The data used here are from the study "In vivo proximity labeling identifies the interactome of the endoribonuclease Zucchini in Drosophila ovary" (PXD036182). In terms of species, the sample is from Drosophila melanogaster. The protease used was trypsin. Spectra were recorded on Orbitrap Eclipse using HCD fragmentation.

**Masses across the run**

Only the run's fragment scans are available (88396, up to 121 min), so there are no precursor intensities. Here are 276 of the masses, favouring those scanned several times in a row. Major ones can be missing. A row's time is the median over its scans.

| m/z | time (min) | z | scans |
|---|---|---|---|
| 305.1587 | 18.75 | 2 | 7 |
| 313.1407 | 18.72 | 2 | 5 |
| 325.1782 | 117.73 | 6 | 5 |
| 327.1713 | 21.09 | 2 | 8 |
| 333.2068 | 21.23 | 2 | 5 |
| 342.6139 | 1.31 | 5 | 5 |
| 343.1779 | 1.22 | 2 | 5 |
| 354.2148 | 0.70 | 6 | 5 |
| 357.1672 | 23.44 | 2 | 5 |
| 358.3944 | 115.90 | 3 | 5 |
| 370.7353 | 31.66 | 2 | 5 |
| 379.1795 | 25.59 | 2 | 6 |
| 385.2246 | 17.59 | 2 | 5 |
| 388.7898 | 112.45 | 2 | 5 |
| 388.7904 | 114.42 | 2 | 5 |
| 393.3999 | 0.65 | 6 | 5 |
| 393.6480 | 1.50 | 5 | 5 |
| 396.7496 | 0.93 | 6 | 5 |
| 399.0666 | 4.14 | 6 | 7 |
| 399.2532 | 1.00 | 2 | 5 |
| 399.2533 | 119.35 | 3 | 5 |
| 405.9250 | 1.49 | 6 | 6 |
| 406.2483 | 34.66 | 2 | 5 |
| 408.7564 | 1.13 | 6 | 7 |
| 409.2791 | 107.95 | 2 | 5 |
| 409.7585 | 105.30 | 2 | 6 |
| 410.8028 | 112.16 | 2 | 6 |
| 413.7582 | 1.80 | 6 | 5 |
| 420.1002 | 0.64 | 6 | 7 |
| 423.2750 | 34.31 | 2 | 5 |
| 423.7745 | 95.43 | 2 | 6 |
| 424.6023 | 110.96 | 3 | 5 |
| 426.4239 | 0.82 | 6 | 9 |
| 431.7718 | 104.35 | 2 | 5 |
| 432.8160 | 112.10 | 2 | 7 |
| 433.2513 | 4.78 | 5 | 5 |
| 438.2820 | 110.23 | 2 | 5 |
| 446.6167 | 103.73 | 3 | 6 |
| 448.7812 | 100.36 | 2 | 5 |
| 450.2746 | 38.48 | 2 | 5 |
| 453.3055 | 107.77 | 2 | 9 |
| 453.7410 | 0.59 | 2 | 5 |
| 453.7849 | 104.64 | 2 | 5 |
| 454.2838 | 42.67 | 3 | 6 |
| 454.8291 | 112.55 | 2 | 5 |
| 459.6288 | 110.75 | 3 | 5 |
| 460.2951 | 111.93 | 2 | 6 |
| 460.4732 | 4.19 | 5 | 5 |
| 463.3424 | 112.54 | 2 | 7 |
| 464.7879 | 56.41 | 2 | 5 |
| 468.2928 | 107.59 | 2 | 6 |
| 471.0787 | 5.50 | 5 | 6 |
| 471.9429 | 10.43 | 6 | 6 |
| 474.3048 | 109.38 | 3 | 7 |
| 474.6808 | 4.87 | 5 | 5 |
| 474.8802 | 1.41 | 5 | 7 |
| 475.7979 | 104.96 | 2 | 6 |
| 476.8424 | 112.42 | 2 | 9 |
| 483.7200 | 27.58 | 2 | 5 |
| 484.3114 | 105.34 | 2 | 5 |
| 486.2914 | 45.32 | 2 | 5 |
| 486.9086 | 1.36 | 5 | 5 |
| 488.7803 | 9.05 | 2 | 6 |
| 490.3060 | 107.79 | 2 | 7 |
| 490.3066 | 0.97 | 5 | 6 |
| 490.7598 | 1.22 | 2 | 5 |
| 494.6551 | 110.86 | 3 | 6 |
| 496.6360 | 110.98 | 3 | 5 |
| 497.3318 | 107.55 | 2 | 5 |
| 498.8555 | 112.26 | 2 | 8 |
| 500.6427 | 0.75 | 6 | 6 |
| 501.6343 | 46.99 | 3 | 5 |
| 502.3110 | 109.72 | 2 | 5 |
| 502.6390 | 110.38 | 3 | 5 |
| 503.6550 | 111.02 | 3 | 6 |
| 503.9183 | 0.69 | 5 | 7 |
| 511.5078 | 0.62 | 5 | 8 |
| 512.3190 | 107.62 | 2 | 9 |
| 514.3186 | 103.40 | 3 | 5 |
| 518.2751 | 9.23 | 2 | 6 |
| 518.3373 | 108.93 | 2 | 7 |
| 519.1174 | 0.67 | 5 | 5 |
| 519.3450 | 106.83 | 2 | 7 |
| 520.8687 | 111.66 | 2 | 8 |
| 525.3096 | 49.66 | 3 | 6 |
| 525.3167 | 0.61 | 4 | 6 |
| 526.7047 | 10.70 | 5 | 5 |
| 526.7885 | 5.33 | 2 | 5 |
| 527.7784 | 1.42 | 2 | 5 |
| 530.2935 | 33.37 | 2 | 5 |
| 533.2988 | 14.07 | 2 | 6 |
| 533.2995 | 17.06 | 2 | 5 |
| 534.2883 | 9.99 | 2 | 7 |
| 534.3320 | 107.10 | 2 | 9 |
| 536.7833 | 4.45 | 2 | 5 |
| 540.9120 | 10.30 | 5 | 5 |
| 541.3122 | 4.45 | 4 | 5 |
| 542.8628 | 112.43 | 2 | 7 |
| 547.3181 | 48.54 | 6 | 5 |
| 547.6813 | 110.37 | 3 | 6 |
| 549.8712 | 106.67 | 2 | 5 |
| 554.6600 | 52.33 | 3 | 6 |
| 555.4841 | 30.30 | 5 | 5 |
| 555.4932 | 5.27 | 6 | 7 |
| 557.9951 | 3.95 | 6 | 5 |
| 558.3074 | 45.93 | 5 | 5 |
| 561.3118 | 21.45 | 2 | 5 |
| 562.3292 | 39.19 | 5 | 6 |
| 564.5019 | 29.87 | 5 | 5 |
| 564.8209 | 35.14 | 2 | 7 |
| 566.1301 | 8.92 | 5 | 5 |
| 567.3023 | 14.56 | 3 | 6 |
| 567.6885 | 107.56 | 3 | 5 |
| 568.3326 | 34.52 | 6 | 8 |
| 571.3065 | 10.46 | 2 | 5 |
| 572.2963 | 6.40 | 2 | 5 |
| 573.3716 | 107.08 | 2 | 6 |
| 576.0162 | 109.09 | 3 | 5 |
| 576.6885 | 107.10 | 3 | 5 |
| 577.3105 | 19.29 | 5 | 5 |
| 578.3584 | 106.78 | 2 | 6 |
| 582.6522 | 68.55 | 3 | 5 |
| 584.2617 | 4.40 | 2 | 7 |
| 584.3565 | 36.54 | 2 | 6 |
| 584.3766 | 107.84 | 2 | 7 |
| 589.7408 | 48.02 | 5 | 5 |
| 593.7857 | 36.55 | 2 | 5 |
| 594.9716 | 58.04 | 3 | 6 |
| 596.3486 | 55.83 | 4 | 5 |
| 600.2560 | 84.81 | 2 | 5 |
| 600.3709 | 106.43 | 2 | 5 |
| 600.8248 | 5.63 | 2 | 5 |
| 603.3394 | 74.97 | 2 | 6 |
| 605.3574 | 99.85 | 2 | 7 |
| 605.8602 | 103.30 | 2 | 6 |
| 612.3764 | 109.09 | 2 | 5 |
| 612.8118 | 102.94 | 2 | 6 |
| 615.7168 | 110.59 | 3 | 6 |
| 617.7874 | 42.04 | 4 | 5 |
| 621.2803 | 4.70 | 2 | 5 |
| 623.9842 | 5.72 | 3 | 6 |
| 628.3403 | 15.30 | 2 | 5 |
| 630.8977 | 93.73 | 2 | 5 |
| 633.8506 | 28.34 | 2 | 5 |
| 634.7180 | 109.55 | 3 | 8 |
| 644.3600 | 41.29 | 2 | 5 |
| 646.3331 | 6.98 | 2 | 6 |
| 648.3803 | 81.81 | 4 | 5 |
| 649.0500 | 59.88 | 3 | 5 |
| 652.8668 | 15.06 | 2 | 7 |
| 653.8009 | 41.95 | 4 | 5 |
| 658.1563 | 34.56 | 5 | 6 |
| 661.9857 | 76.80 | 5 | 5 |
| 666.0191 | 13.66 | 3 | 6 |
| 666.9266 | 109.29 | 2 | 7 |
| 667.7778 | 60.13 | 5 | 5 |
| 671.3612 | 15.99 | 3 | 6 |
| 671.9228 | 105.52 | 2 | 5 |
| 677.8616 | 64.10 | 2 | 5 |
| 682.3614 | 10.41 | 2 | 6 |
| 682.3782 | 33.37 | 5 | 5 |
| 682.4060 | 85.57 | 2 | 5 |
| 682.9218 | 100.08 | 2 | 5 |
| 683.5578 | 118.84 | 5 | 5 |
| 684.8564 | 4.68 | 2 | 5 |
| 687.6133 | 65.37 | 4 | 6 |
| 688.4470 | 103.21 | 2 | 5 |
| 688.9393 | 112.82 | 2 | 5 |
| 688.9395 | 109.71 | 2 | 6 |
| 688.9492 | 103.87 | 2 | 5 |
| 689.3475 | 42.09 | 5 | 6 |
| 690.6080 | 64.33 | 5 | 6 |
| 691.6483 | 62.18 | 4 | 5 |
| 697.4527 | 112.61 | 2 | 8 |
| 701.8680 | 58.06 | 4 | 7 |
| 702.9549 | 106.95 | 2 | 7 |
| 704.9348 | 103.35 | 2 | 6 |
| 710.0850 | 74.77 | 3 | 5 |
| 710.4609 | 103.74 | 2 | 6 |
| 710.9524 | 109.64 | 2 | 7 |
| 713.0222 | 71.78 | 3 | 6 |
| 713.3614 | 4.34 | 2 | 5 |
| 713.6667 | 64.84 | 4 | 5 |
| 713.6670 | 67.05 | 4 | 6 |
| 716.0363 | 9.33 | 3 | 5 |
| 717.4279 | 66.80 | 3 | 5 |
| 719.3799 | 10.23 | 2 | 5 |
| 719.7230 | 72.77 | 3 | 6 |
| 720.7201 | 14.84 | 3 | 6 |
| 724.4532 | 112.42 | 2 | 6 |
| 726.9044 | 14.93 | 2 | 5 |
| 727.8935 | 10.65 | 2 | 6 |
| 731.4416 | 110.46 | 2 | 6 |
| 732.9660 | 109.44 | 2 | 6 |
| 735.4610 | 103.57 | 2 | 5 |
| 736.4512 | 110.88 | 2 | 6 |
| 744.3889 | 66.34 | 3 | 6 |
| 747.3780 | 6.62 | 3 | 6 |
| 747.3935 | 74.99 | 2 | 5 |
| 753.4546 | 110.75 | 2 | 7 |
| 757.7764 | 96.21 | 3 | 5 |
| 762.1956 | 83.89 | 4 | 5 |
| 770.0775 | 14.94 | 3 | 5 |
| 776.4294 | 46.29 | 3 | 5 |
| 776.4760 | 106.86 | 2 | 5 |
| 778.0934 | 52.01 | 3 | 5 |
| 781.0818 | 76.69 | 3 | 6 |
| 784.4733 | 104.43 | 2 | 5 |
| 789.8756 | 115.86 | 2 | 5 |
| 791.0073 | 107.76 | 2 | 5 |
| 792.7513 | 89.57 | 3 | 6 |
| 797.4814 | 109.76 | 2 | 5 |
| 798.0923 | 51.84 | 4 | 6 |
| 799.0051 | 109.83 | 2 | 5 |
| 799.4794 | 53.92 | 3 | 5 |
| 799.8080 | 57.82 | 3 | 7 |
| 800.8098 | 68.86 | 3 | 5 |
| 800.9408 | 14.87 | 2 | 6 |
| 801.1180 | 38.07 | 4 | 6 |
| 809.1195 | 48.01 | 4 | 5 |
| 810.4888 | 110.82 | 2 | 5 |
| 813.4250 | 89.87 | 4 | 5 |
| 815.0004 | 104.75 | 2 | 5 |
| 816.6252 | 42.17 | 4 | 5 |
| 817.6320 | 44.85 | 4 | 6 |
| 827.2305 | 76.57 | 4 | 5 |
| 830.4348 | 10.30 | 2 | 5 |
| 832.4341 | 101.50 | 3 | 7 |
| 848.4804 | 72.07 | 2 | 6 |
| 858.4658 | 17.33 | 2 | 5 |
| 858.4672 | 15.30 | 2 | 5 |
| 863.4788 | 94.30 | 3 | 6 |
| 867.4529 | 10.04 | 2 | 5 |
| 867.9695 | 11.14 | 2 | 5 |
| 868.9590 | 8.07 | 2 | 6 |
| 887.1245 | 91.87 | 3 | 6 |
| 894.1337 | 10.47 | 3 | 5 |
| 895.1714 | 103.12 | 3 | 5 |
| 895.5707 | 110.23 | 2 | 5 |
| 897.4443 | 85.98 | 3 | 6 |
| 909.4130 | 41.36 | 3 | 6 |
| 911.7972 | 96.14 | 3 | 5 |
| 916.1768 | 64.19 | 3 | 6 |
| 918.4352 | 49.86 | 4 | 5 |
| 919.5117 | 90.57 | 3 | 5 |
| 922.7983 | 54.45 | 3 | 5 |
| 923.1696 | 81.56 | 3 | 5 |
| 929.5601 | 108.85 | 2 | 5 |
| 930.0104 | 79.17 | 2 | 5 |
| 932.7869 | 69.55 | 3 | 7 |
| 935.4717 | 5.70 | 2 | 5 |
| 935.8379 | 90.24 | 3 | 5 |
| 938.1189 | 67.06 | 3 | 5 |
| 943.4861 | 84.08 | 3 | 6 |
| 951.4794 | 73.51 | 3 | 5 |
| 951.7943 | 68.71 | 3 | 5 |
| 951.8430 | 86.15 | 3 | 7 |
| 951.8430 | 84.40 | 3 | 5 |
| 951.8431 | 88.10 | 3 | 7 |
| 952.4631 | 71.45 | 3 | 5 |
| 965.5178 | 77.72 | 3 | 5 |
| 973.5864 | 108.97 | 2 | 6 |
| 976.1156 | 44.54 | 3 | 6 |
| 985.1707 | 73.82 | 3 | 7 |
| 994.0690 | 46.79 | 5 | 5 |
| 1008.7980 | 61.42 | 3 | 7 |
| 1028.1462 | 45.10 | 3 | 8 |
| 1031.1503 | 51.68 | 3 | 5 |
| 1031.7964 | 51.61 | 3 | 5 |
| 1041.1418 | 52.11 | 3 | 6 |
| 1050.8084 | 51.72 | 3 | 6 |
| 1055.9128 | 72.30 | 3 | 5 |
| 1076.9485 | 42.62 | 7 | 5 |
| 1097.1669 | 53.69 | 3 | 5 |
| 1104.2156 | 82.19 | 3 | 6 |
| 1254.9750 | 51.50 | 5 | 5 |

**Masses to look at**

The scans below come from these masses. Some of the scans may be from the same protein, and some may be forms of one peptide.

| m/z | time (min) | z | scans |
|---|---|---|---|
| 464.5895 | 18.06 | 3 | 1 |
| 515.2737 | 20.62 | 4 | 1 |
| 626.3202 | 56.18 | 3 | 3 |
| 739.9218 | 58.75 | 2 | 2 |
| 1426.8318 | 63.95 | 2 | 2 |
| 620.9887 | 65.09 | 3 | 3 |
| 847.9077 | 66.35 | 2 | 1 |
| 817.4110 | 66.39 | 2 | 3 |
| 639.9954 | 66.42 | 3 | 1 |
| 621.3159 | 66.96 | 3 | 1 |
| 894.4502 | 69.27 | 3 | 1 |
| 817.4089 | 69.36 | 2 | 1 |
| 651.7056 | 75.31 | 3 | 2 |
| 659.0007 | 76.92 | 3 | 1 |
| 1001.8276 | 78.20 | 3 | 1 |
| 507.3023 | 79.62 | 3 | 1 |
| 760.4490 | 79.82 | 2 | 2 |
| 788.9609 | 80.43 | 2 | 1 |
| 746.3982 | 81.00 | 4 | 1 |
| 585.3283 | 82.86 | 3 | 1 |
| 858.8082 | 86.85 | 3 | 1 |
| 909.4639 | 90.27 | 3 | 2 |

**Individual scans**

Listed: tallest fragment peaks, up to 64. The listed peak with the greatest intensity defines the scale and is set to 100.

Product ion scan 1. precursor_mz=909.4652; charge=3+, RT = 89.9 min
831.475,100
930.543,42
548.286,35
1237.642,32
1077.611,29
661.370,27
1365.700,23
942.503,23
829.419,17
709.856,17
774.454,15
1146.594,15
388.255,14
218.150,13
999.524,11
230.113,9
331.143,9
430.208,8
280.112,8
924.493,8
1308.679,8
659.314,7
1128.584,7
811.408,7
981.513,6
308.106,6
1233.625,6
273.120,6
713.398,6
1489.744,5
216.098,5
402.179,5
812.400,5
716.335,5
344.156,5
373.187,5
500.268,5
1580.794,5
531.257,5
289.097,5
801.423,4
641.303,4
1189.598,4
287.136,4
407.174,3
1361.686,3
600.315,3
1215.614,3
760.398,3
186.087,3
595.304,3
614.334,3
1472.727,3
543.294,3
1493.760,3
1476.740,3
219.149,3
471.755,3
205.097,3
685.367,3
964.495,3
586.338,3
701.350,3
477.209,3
Match: TQGPFQGLLGFSQGAC[+57.0215]FVGLIC[+57.0215]GLAK
Assignment confidence: very high
Fragment matches: y2+ = 218.150, y4+ = 388.255, y5+ = 548.286, y6+ = 661.370, y7+ = 774.454, y8+ = 831.475, y9+ = 930.543, y10+ = 1077.611, y11+ = 1237.642, y12+ = 1308.679, y13+ = 1365.700, y14+ = 1493.760, y15+ = 1580.794, b2+ = 230.113, b3+ = 287.136, b5+ = 531.257, b6+ = 659.314, b7+ = 716.335, b8+ = 829.419, b9+ = 942.503, b10+ = 999.524, b11+ = 1146.594, b12+ = 1233.625, b13+ = 1361.686, b15+ = 1489.744, y14-NH3+ = 1476.740, b6-H2O+ = 641.303, b8-H2O+ = 811.408, b8-NH3+ = 812.400, b9-H2O+ = 924.493, b10-H2O+ = 981.513, b11-H2O+ = 1128.584, b12-H2O+ = 1215.614, b15-NH3+ = 1472.727, a8+ = 801.423, internal QG = 186.087, internal GF = 205.097, internal SQ = 216.098, internal SQG = 273.120, internal C[+57.0215]F-CO = 280.112, internal GAC[+57.0215] = 289.097, internal C[+57.0215]F = 308.106, internal IC[+57.0215]G = 331.143, internal SQGA = 344.156, internal PFQ = 373.187, internal C[+57.0215]GLA = 402.179, internal C[+57.0215]FV = 407.174, internal QGPF = 430.208, internal PFQGL = 543.294

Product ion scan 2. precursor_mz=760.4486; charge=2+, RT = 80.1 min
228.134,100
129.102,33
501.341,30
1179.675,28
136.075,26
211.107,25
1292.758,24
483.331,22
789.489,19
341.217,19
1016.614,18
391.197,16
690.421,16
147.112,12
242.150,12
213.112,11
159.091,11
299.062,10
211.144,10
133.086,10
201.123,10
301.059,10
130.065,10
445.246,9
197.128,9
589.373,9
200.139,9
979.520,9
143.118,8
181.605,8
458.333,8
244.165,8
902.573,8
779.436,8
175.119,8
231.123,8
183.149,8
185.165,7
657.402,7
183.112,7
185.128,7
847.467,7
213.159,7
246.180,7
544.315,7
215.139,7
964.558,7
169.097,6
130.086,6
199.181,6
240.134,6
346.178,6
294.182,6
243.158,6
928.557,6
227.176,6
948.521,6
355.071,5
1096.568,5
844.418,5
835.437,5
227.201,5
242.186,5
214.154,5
Match: VQIYNLVTMLVVK
Assignment confidence: very high
Fragment matches: y1+ = 147.112, y2+ = 246.180, y4+ = 458.333, y5+ = 589.373, y6+ = 690.421, y7+ = 789.489, y8+ = 902.573, y9+ = 1016.614, y10+ = 1179.675, y11+ = 1292.758, b2+ = 228.134, b3+ = 341.217, y1-H2O+ = 129.102, y1-NH3+ = 130.086, b2-NH3+ = 211.107, a2+ = 200.139, internal VT-H2O = 183.112, internal LV-CO = 185.165, internal VT = 201.123, internal LV = 213.159, internal QI-CO = 214.154, internal QI = 242.150, internal TML = 346.178, internal IYN = 391.197, internal LVTM = 445.246, imm. Y = 136.075

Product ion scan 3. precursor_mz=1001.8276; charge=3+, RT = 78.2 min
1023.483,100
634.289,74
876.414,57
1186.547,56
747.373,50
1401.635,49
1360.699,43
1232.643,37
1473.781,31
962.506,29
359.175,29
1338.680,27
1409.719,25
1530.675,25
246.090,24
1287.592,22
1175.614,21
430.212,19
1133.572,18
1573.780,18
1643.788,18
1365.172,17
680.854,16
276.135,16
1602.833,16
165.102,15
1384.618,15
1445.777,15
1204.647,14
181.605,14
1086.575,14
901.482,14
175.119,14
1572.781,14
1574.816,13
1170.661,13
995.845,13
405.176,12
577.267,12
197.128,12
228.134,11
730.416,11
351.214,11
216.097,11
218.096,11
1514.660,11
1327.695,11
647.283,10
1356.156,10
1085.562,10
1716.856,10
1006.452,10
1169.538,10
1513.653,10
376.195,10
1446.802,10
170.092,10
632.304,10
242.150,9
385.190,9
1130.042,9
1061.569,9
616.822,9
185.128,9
Match: FQENLIRTMVQIENTYFELGNSSNR
Assignment confidence: very high
Fragment matches: y1+ = 175.119, y3+ = 376.195, y5+ = 577.267, y6+ = 634.289, y7+ = 747.373, y8+ = 876.414, y9+ = 1023.483, y10+ = 1186.547, y11+ = 1287.592, y12+ = 1401.635, y13+ = 1530.675, y19++ = 1130.042, b2+ = 276.135, b3+ = 405.176, b5+ = 632.304, b7+ = 901.482, b9+ = 1133.572, b10+ = 1232.643, b10++ = 616.822, b11+ = 1360.699, b11++ = 680.854, b12+ = 1473.781, b13+ = 1602.833, b14+ = 1716.856, y9-NH3+ = 1006.452, y12-NH3+ = 1384.618, y13-NH3+ = 1513.653, y23-NH3++ = 1356.156, a10+ = 1204.647, internal NT = 216.097, internal NL = 228.134, internal QI = 242.150, internal MVQ = 359.175, y13-NH3+ M+1 = 1514.660

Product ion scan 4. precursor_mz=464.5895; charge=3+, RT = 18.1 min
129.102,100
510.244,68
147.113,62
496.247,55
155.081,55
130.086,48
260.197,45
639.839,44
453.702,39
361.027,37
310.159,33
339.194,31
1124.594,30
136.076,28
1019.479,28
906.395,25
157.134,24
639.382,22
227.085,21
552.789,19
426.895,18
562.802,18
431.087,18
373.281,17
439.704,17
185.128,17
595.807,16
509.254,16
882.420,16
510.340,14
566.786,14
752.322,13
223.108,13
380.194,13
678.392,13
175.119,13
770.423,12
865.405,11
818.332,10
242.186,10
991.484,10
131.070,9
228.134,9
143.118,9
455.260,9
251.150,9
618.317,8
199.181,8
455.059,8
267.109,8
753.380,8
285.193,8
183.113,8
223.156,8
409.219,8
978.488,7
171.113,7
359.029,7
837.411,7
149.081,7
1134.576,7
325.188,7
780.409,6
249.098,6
Match: YTNDGIQGGLLIK
Assignment confidence: low
Fragment matches: y1+ = 147.113, y2+ = 260.197, y3+ = 373.281, b9+ = 906.395, b10+ = 1019.479, y1-H2O+ = 129.102, y1-NH3+ = 130.086, y2-H2O+ = 242.186, a10+ = 991.484, imm. Y = 136.076

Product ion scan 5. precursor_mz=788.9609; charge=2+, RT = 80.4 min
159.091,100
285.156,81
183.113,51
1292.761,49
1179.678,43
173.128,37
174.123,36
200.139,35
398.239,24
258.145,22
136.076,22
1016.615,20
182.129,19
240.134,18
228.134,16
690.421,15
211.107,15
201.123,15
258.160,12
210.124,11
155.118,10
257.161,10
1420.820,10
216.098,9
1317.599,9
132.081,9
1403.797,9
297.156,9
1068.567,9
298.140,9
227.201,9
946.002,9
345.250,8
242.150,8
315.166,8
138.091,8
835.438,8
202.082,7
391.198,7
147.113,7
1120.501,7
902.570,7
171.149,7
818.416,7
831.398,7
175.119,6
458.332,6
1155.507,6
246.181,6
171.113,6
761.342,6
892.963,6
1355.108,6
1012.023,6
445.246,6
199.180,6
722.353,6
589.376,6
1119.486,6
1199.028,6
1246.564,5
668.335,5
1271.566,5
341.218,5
Against scan 2, the neutral mass is about 57.02 Da heavier. The peaks in common include scan 2's y2+, y4+, y5+, y6+, y8+, y9+, y10+ and y11+. Shifted by that mass: that scan's b2+ to 285.156, b3+ to 398.239.
Match: [+57.0215]-VQIYNLVTMLVVK
Assignment confidence: high
Fragment matches: y1+ = 147.113, y2+ = 246.181, y3+ = 345.250, y4+ = 458.332, y5+ = 589.376, y6+ = 690.421, y8+ = 902.570, y9+ = 1016.615, y10+ = 1179.678, y11+ = 1292.761, y12+ = 1420.820, b2+ = 285.156, b3+ = 398.239, y12-NH3+ = 1403.797, a2+ = 257.161, internal IYN = 391.198, internal LVTM = 445.246, imm. Y = 136.076

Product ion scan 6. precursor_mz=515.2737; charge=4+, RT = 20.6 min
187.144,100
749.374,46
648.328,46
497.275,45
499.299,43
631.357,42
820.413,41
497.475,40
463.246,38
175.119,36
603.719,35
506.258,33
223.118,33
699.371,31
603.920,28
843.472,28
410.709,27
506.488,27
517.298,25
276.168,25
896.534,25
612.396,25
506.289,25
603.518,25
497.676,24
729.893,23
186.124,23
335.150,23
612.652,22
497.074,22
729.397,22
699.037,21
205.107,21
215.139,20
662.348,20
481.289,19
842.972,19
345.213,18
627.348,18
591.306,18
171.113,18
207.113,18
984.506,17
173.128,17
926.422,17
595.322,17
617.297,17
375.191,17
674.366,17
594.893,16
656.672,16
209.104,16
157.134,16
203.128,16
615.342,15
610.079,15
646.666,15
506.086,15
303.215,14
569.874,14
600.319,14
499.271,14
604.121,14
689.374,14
Match: ARGITINVAHVEYQTETR
Assignment confidence: very high
Fragment matches: y1+ = 175.119, y2+ = 276.168, y4+ = 506.258, y7+ = 926.422, y10++ = 617.297, b5+ = 499.299, b9+ = 896.534, b10++ = 517.298, b12++ = 631.357, b5-H2O+ = 481.289

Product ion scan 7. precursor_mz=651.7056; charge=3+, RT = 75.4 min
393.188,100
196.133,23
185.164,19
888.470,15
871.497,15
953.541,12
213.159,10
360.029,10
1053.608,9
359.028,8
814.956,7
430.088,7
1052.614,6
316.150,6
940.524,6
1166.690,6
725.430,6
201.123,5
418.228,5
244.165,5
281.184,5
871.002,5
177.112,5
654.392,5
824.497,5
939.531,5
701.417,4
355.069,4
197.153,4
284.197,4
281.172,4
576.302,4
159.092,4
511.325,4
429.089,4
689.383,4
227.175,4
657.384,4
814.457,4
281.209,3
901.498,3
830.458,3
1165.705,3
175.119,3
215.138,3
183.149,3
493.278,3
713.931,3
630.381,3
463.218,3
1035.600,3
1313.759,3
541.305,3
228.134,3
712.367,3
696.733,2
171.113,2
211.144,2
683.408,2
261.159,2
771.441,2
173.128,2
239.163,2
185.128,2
Match: AKAQAAIAVEVAEALVKAAE
Assignment confidence: high
Fragment matches: y4+ = 418.228, y6+ = 630.381, y7+ = 701.417, y8+ = 830.458, y9+ = 901.498, b6+ = 541.305, b7+ = 654.392, b8+ = 725.430, b9+ = 824.497, b10+ = 953.541, b11+ = 1052.614, y7-H2O+ = 683.408

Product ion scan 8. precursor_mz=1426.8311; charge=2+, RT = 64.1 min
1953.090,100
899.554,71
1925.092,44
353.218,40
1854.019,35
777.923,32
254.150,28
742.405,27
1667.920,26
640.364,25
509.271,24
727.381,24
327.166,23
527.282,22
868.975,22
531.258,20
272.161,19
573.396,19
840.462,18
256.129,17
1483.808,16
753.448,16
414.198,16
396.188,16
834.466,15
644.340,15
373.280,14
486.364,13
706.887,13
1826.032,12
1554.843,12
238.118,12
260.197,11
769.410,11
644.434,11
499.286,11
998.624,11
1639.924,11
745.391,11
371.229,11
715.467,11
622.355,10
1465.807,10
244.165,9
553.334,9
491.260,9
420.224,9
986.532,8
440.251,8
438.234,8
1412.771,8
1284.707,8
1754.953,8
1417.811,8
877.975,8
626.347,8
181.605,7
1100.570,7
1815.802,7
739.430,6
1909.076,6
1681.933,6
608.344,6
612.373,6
Match: unknown

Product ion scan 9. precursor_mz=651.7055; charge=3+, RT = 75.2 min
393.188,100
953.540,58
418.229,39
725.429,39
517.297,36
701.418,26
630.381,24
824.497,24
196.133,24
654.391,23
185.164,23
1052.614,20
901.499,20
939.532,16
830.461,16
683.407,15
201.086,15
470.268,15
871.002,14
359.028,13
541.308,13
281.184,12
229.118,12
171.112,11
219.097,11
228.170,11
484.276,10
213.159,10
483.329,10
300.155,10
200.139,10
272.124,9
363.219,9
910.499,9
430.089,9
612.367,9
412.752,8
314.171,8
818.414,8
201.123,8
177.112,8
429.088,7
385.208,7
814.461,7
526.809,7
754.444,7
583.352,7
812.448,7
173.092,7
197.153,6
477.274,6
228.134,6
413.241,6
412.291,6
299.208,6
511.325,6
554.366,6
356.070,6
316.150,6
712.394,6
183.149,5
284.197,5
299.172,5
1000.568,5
Same precursor as scan 7 and at about the same time. Shared peaks include scan 7's b9+, b10+, b11+, y4+, y6+, y7+, y8+ and y9+.
Match: AKAQAAIAVEVAEALVKAAE
Assignment confidence: very high
Fragment matches: y2+ = 219.097, y4+ = 418.229, y5+ = 517.297, y6+ = 630.381, y7+ = 701.418, y8+ = 830.461, y9+ = 901.499, y10+ = 1000.568, b2+ = 200.139, b5+ = 470.268, b6+ = 541.308, b7+ = 654.391, b8+ = 725.429, b8++ = 363.219, b9+ = 824.497, b9++ = 412.752, b10+ = 953.540, b10++ = 477.274, b11+ = 1052.614, b11++ = 526.809, y2-H2O+ = 201.086, y3-H2O+ = 272.124, y6-H2O+ = 612.367, y7-H2O+ = 683.407, y8-H2O+ = 812.448, internal AV = 171.112, internal LV-CO = 185.164, internal VE-CO = 201.123, internal LV = 213.159, internal VK = 228.170, internal VE = 229.118, internal IAV = 284.197, internal VKA = 299.208, internal AVE = 300.155, internal EAL = 314.171, internal AEAL = 385.208, internal ALVK = 412.291, internal IAVE = 413.241

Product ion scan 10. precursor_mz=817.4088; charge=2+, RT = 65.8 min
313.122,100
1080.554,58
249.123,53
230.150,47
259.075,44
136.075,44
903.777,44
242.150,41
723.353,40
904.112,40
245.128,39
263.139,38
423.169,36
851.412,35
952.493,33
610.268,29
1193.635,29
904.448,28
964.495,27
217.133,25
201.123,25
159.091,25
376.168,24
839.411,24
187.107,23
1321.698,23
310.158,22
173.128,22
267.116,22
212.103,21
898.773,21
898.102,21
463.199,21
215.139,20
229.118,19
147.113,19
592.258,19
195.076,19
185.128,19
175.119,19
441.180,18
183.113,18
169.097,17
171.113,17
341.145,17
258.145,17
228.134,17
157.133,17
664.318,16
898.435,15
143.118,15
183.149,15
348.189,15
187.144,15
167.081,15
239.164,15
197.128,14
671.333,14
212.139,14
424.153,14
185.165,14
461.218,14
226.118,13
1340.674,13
Match: TKPFMSFIQLQM[+15.9949]F
Assignment confidence: very high
Fragment matches: y2+ = 313.122, y3+ = 441.180, b2+ = 230.150, b7+ = 839.411, b8+ = 952.493, b9+ = 1080.554, b10+ = 1193.635, b11+ = 1321.698, y2-CH4SO+ = 249.123, y3-H2O+ = 423.169, y3-NH3+ = 424.153, y11-CH4SO+ = 1340.674, b2-H2O+ = 212.139, internal SFI = 348.189, internal PFM = 376.168, internal PFMS = 463.199, internal PFMSF = 610.268, internal PFMSFI = 723.353

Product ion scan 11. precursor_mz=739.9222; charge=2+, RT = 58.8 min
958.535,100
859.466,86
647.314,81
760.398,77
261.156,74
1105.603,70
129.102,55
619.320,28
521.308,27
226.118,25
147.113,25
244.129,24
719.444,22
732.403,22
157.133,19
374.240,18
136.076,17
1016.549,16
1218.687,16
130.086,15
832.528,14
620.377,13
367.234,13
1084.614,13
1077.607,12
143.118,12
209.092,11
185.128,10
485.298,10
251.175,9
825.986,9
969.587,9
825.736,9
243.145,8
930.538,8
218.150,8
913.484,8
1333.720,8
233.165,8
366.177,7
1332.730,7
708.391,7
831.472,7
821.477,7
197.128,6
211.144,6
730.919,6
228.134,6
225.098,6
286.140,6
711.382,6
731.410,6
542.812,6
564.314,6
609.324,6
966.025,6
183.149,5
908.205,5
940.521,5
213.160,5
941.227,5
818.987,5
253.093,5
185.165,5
Match: [-17.0265]-QIGIDHIVVFINK
Assignment confidence: very high
Fragment matches: y1+ = 147.113, y2+ = 261.156, y3+ = 374.240, y4+ = 521.308, y5+ = 620.377, y6+ = 719.444, y7+ = 832.528, y8+ = 969.587, y8++ = 485.298, y9+ = 1084.614, y9++ = 542.812, b6+ = 647.314, b7+ = 760.398, b8+ = 859.466, b9+ = 958.535, b10+ = 1105.603, b11+ = 1218.687, b12+ = 1332.730, y1-H2O+ = 129.102, y1-NH3+ = 130.086, y2-H2O+ = 243.145, y2-NH3+ = 244.129, b9-H2O+ = 940.521, a2+ = 197.128, a6+ = 619.320, a7+ = 732.403, a8+ = 831.472, a9+ = 930.538, a10+ = 1077.607, p-H2O++ = 730.919, p-NH3++ = 731.410, internal IV-CO = 185.165, internal IV = 213.160, internal DH-CO = 225.098, internal IN = 228.134, internal DH = 253.093, internal GID = 286.140, internal IDH = 366.177

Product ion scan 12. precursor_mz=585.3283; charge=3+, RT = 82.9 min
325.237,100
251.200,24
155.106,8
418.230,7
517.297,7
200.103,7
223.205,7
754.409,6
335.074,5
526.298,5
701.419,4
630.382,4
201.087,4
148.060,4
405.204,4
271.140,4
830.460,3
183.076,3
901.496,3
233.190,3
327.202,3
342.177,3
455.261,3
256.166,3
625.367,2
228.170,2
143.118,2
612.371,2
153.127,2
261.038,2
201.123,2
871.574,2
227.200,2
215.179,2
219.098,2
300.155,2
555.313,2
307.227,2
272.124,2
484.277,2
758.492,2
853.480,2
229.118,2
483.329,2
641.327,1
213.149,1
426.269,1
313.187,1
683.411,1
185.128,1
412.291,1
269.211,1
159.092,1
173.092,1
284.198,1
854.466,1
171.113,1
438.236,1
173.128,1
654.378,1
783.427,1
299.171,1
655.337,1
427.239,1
Compared with scan 9, the neutral mass is about 199.13 Da lighter. Shared peaks include scan 9's y2+, y4+, y5+, y6+, y7+, y8+ and y9+. Moved by the same mass: that scan's b5+ to 271.140 (b3+ here), b6+ to 342.177 (b4+ here), b7+ to 455.261 (b5+ here), b8+ to 526.298 (b6+ here), b9+ to 625.367 (b7+ here).
Match: AQAAIAVEVAEALVKAAE
Assignment confidence: very high
Fragment matches: y1+ = 148.060, y2+ = 219.098, y4+ = 418.230, y5+ = 517.297, y6+ = 630.382, y7+ = 701.419, y8+ = 830.460, y9+ = 901.496, b2+ = 200.103, b3+ = 271.140, b4+ = 342.177, b5+ = 455.261, b6+ = 526.298, b7+ = 625.367, b8+ = 754.409, b9+ = 853.480, y2-H2O+ = 201.087, y3-H2O+ = 272.124, y6-H2O+ = 612.371, y7-H2O+ = 683.411, b2-NH3+ = 183.076, b5-NH3+ = 438.236, internal AAI = 256.166, internal IAV = 284.198, internal AVE = 300.155, internal AAIA = 327.202, internal ALVK = 412.291

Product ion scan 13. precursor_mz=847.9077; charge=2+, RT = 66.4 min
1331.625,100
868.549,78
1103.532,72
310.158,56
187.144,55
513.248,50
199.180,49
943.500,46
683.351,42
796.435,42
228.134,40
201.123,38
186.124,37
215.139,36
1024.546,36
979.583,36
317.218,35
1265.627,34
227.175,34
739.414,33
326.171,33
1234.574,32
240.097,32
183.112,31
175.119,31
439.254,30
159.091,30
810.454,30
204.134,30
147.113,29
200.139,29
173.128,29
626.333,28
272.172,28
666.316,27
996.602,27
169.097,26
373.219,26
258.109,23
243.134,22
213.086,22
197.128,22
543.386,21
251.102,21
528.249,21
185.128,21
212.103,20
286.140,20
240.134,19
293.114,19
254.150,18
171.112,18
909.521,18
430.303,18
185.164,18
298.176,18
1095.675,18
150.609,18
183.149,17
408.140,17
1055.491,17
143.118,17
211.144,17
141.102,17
Match: ISYPMC[+57.0215]FIFYTPR
Assignment confidence: very high
Fragment matches: y1+ = 175.119, y2+ = 272.172, y3+ = 373.219, y5+ = 683.351, y6+ = 796.435, y7+ = 943.500, y8+ = 1103.532, y9+ = 1234.574, y10+ = 1331.625, y10++ = 666.316, b2+ = 201.123, b2-H2O+ = 183.112, a2+ = 173.128

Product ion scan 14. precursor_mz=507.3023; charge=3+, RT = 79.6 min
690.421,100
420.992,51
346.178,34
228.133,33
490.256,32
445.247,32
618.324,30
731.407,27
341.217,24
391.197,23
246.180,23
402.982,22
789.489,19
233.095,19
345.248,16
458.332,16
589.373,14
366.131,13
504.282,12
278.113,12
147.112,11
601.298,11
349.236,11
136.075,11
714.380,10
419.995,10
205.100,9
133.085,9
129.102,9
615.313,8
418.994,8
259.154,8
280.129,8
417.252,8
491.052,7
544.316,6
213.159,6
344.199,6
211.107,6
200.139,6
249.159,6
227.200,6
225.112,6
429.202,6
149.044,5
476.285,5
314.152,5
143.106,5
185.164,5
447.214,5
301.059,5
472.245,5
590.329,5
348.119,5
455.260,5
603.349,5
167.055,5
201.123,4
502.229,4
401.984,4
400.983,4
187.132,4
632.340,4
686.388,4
The same neutral mass as scan 2, at another charge. Shared peaks include that scan's b2+, b3+, y1+, y2+, y4+, y5+, y6+ and y7+.
Match: VQIYNLVTMLVVK
Assignment confidence: very high
Fragment matches: y1+ = 147.112, y2+ = 246.180, y3+ = 345.248, y4+ = 458.332, y5+ = 589.373, y6+ = 690.421, y7+ = 789.489, b2+ = 228.133, b3+ = 341.217, b4+ = 504.282, b5+ = 618.324, b6+ = 731.407, y1-H2O+ = 129.102, b2-NH3+ = 211.107, b5-NH3+ = 601.298, b6-NH3+ = 714.380, a2+ = 200.139, a4+ = 476.285, a5+ = 590.329, internal LV-CO = 185.164, internal VT = 201.123, internal TM-CO = 205.100, internal LV = 213.159, internal TM = 233.095, internal YN = 278.113, internal MLV = 344.199, internal TML = 346.178, internal IYN = 391.197, internal LVTM = 445.247, imm. Y = 136.075

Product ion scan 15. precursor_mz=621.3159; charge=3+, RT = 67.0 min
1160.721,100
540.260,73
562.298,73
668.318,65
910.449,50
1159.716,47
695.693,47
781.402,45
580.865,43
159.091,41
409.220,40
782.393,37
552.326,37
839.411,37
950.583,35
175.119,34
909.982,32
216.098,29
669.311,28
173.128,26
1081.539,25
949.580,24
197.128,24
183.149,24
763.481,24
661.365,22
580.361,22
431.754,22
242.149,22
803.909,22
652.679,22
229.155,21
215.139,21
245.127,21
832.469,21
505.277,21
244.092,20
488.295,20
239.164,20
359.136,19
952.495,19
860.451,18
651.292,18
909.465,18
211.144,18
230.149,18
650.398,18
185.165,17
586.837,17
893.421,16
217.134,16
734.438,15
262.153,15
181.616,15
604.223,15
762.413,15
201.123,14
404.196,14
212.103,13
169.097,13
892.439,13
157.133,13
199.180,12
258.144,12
Compared with scan 10, the neutral mass is about 228.12 Da heavier. Recurring here: that scan's b2+, b7+ and b8+.
Match: TKPFMSFIQ[+0.9840]LQMFSR
Assignment confidence: very high
Fragment matches: y1+ = 175.119, y2+ = 262.153, y3+ = 409.220, y4+ = 540.260, y5+ = 668.318, y6+ = 781.402, y7+ = 910.449, b2+ = 230.149, b7+ = 839.411, b8+ = 952.495, b9+ = 1081.539, y2-NH3+ = 245.127, y5-NH3+ = 651.292, y7-H2O+ = 892.439, y7-NH3+ = 893.421

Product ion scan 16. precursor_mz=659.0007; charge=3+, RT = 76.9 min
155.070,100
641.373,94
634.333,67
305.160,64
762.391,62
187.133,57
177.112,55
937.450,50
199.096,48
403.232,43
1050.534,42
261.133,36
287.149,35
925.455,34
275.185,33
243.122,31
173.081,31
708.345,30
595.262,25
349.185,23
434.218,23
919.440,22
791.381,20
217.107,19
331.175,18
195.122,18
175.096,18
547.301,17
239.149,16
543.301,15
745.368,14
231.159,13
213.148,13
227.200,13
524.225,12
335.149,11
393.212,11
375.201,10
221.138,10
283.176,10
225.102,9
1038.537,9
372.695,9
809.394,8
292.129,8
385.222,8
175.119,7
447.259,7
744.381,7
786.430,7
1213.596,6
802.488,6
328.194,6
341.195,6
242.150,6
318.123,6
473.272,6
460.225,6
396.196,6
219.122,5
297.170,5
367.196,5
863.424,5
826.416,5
Match: [-17.0265]-QAGFHALTQLYQSLVC[+57.0215]R
Assignment confidence: very high
Fragment matches: y1+ = 175.119, y2+ = 335.149, y3+ = 434.218, y4+ = 547.301, y5+ = 634.333, y6+ = 762.391, y7+ = 925.455, y8+ = 1038.537, b5+ = 524.225, b6+ = 595.262, b7+ = 708.345, b8+ = 809.394, b9+ = 937.450, b10+ = 1050.534, b11+ = 1213.596, y2-NH3+ = 318.123, y6-H2O+ = 744.381, y6-NH3+ = 745.368, y6-H2O++ = 372.695, b8-H2O+ = 791.381, b8-H2O++ = 396.196, b9-H2O+ = 919.440, b9-H2O++ = 460.225

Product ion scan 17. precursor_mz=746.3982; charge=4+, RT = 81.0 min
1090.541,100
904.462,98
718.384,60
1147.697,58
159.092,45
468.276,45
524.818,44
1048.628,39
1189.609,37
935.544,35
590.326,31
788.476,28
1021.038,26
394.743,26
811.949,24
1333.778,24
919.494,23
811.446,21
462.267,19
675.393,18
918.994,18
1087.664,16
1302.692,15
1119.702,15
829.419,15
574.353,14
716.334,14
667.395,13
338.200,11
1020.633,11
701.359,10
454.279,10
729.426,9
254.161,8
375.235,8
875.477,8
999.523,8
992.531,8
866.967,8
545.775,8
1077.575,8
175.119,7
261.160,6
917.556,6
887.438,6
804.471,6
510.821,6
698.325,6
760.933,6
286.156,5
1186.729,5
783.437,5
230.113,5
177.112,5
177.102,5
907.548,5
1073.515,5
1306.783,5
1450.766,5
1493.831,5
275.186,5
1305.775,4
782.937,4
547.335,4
Against scan 1, the neutral mass is about 256.19 Da heavier. The peaks in common include that scan's b2+, b7+, b8+ and b10+. Moved by the same mass: that scan's y5+ to 804.471 (y7+ here), y6+ to 917.556 (y8+ here), y8+ to 1087.664 (y10+ here), y9+ to 1186.729 (y11+ here), y11+ to 1493.831 (y13+ here).
Match: TQGPFQGLLGFSQGAC[+57.0215]FVGLIC[+57.0215]GLAKKK
Assignment confidence: very high
Fragment matches: y7+ = 804.471, y8+ = 917.556, y10+ = 1087.664, y11+ = 1186.729, y13+ = 1493.831, y14++ = 782.937, y15++ = 811.446, y16++ = 875.477, y17++ = 918.994, y18++ = 992.531, y19++ = 1021.038, y20++ = 1077.575, b2+ = 230.113, b7+ = 716.334, b8+ = 829.419, b10+ = 999.523, y16-NH3++ = 866.967, b7-H2O+ = 698.325, y14++ M+1 = 783.437, y15++ M+1 = 811.949, y17++ M+1 = 919.494

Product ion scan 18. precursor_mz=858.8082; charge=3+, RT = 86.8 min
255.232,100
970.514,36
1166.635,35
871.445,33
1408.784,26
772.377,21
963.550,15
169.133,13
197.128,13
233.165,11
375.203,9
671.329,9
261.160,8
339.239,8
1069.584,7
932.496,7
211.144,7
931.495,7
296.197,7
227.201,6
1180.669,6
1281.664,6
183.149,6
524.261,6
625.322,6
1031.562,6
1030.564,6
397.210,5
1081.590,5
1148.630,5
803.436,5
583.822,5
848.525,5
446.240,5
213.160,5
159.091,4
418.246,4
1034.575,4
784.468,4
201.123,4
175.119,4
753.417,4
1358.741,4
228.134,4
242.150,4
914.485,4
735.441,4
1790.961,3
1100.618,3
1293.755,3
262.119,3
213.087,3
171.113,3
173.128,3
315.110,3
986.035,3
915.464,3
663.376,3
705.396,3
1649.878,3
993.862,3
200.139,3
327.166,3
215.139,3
Match: LFNAPLKPLADLDPVVVTFWYR
Assignment confidence: very high
Fragment matches: y1+ = 175.119, y3+ = 524.261, y4+ = 671.329, y5+ = 772.377, y6+ = 871.445, y7+ = 970.514, y8+ = 1069.584, y9+ = 1166.635, y9++ = 583.822, y10+ = 1281.664, y15+ = 1790.961, y19++ = 1100.618, b2+ = 261.160, b3+ = 375.203, b4+ = 446.240, b7+ = 784.468, b11+ = 1180.669, b12+ = 1293.755, b13+ = 1408.784, b14++ = 753.417, y9-H2O+ = 1148.630, a2+ = 233.165, a4+ = 418.246, internal PV-CO = 169.133, internal VT-CO = 173.128, internal PL-CO = 183.149, internal PV = 197.128, internal VT = 201.123, internal PL = 211.144, internal DP = 213.087, internal FN = 262.119, internal PVV = 296.197, internal PLK = 339.239, internal PLAD = 397.210, internal PLADLD = 625.322, imm. W = 159.091

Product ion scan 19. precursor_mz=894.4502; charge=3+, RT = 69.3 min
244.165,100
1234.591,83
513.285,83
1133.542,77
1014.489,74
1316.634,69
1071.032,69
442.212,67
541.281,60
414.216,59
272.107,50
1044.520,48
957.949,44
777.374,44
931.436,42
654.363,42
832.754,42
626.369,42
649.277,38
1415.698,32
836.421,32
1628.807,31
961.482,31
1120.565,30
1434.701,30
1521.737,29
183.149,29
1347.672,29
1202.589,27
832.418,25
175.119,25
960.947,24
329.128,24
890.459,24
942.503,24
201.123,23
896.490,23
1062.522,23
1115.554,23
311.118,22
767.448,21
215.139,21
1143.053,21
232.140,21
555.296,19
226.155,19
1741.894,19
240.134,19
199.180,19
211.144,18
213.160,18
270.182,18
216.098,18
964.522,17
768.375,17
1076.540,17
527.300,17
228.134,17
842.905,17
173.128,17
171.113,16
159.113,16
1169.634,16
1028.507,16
Match: C[+39.9949]KGLVLLETYSSLTGDALKNC[+57.0215]MPK
Assignment confidence: moderate
Fragment matches: y2+ = 244.165, y5+ = 649.277, y6+ = 777.374, y7+ = 890.459, y10+ = 1133.542, y11+ = 1234.591, y12+ = 1347.672, y13+ = 1434.701, y14+ = 1521.737, y15++ = 842.905, y17++ = 957.949, y18++ = 1014.489, y19++ = 1071.032, y20++ = 1120.565, b2+ = 272.107, b3+ = 329.128, b4+ = 442.212, b5+ = 541.281, b6+ = 654.363, b7+ = 767.448, b8+ = 896.490, y2-H2O+ = 226.155, y19-NH3++ = 1062.522, b3-H2O+ = 311.118, a4+ = 414.216, a5+ = 513.285, a6+ = 626.369, internal GL = 171.113, internal SL-CO = 173.128, internal SL = 201.123, internal LV = 213.160, internal LT = 215.139, internal GLV = 270.182

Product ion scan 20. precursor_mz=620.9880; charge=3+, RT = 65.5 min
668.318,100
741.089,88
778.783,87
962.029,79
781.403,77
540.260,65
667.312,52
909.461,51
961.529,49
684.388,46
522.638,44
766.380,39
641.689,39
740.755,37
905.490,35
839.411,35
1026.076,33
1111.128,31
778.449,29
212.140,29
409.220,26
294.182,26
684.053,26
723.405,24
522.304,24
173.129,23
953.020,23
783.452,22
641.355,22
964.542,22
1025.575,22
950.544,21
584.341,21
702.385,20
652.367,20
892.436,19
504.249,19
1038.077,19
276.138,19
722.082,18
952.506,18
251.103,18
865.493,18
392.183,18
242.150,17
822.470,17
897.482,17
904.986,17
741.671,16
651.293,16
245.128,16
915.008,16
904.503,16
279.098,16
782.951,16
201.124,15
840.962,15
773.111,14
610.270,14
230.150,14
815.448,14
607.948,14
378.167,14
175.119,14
Relative to scan 15, this peptide measures about 0.98 Da lighter. Shared peaks include scan 15's b2+, b7+, y1+, y3+, y4+, y5+ and y6+. Shifted by that mass: scan 15's y7+ to 909.461.
Match: TKPFMSFIQLQMFSR
Assignment confidence: very high
Fragment matches: y1+ = 175.119, y3+ = 409.220, y4+ = 540.260, y5+ = 668.318, y6+ = 781.403, y7+ = 909.461, b2+ = 230.150, b7+ = 839.411, y5-NH3+ = 651.293, y7-NH3+ = 892.436, b2-H2O+ = 212.140, internal PFMSF = 610.270

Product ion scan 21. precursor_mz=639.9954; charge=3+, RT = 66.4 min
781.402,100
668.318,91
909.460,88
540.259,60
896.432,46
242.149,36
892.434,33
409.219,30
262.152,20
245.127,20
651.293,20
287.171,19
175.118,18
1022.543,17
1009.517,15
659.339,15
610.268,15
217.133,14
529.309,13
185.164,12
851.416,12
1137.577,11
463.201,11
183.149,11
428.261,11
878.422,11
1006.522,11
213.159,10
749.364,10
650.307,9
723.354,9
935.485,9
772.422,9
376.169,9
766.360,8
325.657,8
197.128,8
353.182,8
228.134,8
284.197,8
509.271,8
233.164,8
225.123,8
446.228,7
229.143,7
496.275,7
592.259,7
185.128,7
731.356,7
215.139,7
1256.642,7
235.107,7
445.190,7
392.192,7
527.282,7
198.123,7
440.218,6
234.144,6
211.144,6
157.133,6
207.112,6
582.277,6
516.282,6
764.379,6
Match: [+57.0215]-TKPFMSFIQLQMFSR
Assignment confidence: very low
Could also be: TK[+57.0215]PFMSFIQLQMFSR, very low
Fragment matches for the first candidate: y1+ = 175.118, y2+ = 262.152, y3+ = 409.219, y4+ = 540.259, y5+ = 668.318, y6+ = 781.402, y7+ = 909.460, y8+ = 1022.543, y10+ = 1256.642, b2+ = 287.171, b6+ = 749.364, b7+ = 896.432, b8+ = 1009.517, b9+ = 1137.577, y2-NH3+ = 245.127, y3-NH3+ = 392.192, y5-H2O+ = 650.307, y5-NH3+ = 651.293, y5-H2O++ = 325.657, y6-NH3+ = 764.379, y7-NH3+ = 892.434, y7-H2O++ = 446.228, b6-H2O+ = 731.356, b7-H2O+ = 878.422, internal SF-CO = 207.112, internal SF = 235.107, internal IQ = 242.149, internal PFM = 376.169, internal PFMS = 463.201, internal PFMSF = 610.268, internal PFMSFI = 723.354

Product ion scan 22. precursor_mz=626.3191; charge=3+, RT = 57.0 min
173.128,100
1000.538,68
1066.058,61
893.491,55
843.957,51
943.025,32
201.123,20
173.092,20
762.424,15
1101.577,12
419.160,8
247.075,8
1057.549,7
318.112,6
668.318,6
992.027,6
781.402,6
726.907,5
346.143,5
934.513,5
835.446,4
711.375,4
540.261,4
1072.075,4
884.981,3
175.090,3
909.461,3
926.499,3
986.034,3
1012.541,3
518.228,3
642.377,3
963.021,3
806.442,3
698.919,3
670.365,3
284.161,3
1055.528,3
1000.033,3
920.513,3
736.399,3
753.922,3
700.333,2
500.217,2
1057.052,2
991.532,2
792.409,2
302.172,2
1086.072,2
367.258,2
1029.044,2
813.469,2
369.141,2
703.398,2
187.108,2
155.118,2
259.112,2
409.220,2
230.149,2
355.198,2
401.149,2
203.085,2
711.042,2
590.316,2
Against scan 20, the neutral mass is about 15.99 Da heavier. Shared peaks include that scan's b2+, y3+, y4+, y5+, y6+ and y7+.
Match: TKPFM[+15.9949]SFIQLQMFSR
Assignment confidence: high
Fragment matches: y3+ = 409.220, y4+ = 540.261, y5+ = 668.318, y6+ = 781.402, y7+ = 909.461, b2+ = 230.149

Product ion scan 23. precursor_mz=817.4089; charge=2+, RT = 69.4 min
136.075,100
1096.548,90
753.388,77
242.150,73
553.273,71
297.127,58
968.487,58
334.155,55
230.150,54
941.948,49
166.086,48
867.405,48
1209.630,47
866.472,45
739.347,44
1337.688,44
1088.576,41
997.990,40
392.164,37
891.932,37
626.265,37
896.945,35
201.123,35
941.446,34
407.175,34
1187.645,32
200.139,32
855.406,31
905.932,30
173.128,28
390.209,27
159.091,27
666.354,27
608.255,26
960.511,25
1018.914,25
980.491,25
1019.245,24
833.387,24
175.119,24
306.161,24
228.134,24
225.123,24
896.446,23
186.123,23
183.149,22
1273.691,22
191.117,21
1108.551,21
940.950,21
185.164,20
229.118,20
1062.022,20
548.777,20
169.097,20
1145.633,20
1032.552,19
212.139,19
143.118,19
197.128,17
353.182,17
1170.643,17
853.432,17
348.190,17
Relative to scan 22, the neutral mass is about 243.13 Da lighter. Shared peaks include that scan's b2+. Shifted by that mass: that scan's y3+ to 166.086 (y1+ here), y4+ to 297.127 (y2+ here).
Match: TKPFM[+15.9949]SFIQLQMF
Assignment confidence: very high
Fragment matches: y1+ = 166.086, y2+ = 297.127, b2+ = 230.150, b7+ = 855.406, b8+ = 968.487, b9+ = 1096.548, b9++ = 548.777, b10+ = 1209.630, b11+ = 1337.688, y3-H2O+ = 407.175, b2-H2O+ = 212.139, b9-CH4SO+ = 1032.552, b10-CH4SO+ = 1145.633, b11-CH4SO+ = 1273.691, internal SFI = 348.190, internal PFM[+15.9949] = 392.164, internal PFM[+15.9949]SF = 626.265, internal PFM[+15.9949]SFI = 739.347

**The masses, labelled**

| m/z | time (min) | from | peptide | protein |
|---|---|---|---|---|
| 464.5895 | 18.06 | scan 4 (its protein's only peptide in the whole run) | YTNDGIQGGLLIK (uncertain) | GH15921p (Q9VK11), if the peptide is right (rests on one peptide) |
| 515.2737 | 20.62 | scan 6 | ARGITINVAHVEYQTETR | EfTuM |
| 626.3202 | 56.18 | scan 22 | TKPFM[+15.9949]SFIQLQMFSR | EfTuM |
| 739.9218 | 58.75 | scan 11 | [-17.0265]-QIGIDHIVVFINK | EfTuM |
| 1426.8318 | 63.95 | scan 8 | not assigned | - |
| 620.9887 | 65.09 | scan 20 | TKPFMSFIQLQMFSR | EfTuM |
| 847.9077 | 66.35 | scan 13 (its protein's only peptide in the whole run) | ISYPMC[+57.0215]FIFYTPR | GMF (rests on one peptide) |
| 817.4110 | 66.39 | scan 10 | TKPFMSFIQLQM[+15.9949]F | EfTuM |
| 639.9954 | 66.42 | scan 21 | [+57.0215]-TKPFMSFIQLQMFSR (only a guess) | EfTuM, if the peptide is right |
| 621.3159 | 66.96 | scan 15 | TKPFMSFIQ[+0.9840]LQMFSR | EfTuM |
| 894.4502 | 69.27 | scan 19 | C[+39.9949]KGLVLLETYSSLTGDALKNC[+57.0215]MPK (uncertain) | Ttd14, if the peptide is right |
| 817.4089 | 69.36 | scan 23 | TKPFM[+15.9949]SFIQLQMF | EfTuM |
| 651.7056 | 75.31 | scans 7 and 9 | AKAQAAIAVEVAEALVKAAE | ATPsyndelta |
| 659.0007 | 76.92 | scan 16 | [-17.0265]-QAGFHALTQLYQSLVC[+57.0215]R | ALiX |
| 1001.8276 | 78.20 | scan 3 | FQENLIRTMVQIENTYFELGNSSNR | Ttd14 |
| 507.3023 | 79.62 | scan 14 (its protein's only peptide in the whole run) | VQIYNLVTMLVVK | EG:25E8.3 (rests on one peptide) |
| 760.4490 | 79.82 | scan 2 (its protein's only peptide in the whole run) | VQIYNLVTMLVVK | EG:25E8.3 (rests on one peptide) |
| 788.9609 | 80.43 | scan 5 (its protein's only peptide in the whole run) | [+57.0215]-VQIYNLVTMLVVK | EG:25E8.3 (rests on one peptide) |
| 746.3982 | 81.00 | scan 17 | TQGPFQGLLGFSQGAC[+57.0215]FVGLIC[+57.0215]GLAKKK | CG5412 |
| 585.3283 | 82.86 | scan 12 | AQAAIAVEVAEALVKAAE | ATPsyndelta |
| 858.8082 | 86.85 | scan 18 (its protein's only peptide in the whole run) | LFNAPLKPLADLDPVVVTFWYR | Cdk8 (rests on one peptide) |
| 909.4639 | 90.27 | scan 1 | TQGPFQGLLGFSQGAC[+57.0215]FVGLIC[+57.0215]GLAK | CG5412 |

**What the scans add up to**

- Scans 1 and 17: 2 peptides of Esterase CG5412 (CG5412, Q9VDL1). These scans cover residues 122-149 of its 279 residues.
- Scans 6, 10, 11, 15, 20, 22 and 23: 4 peptides of Elongation factor Tu (EfTuM, Q86NS6). These scans cover residues 128-145, 195-207 and 391-405 of its 489 residues. Scan 21 may belong here too.
- Scans 7, 9 and 12: 2 peptides of ATP synthase F(1) complex subunit delta, mitochondrial (ATPsyndelta, Q9W2X6). These scans cover residues 138-157 of its 157 residues.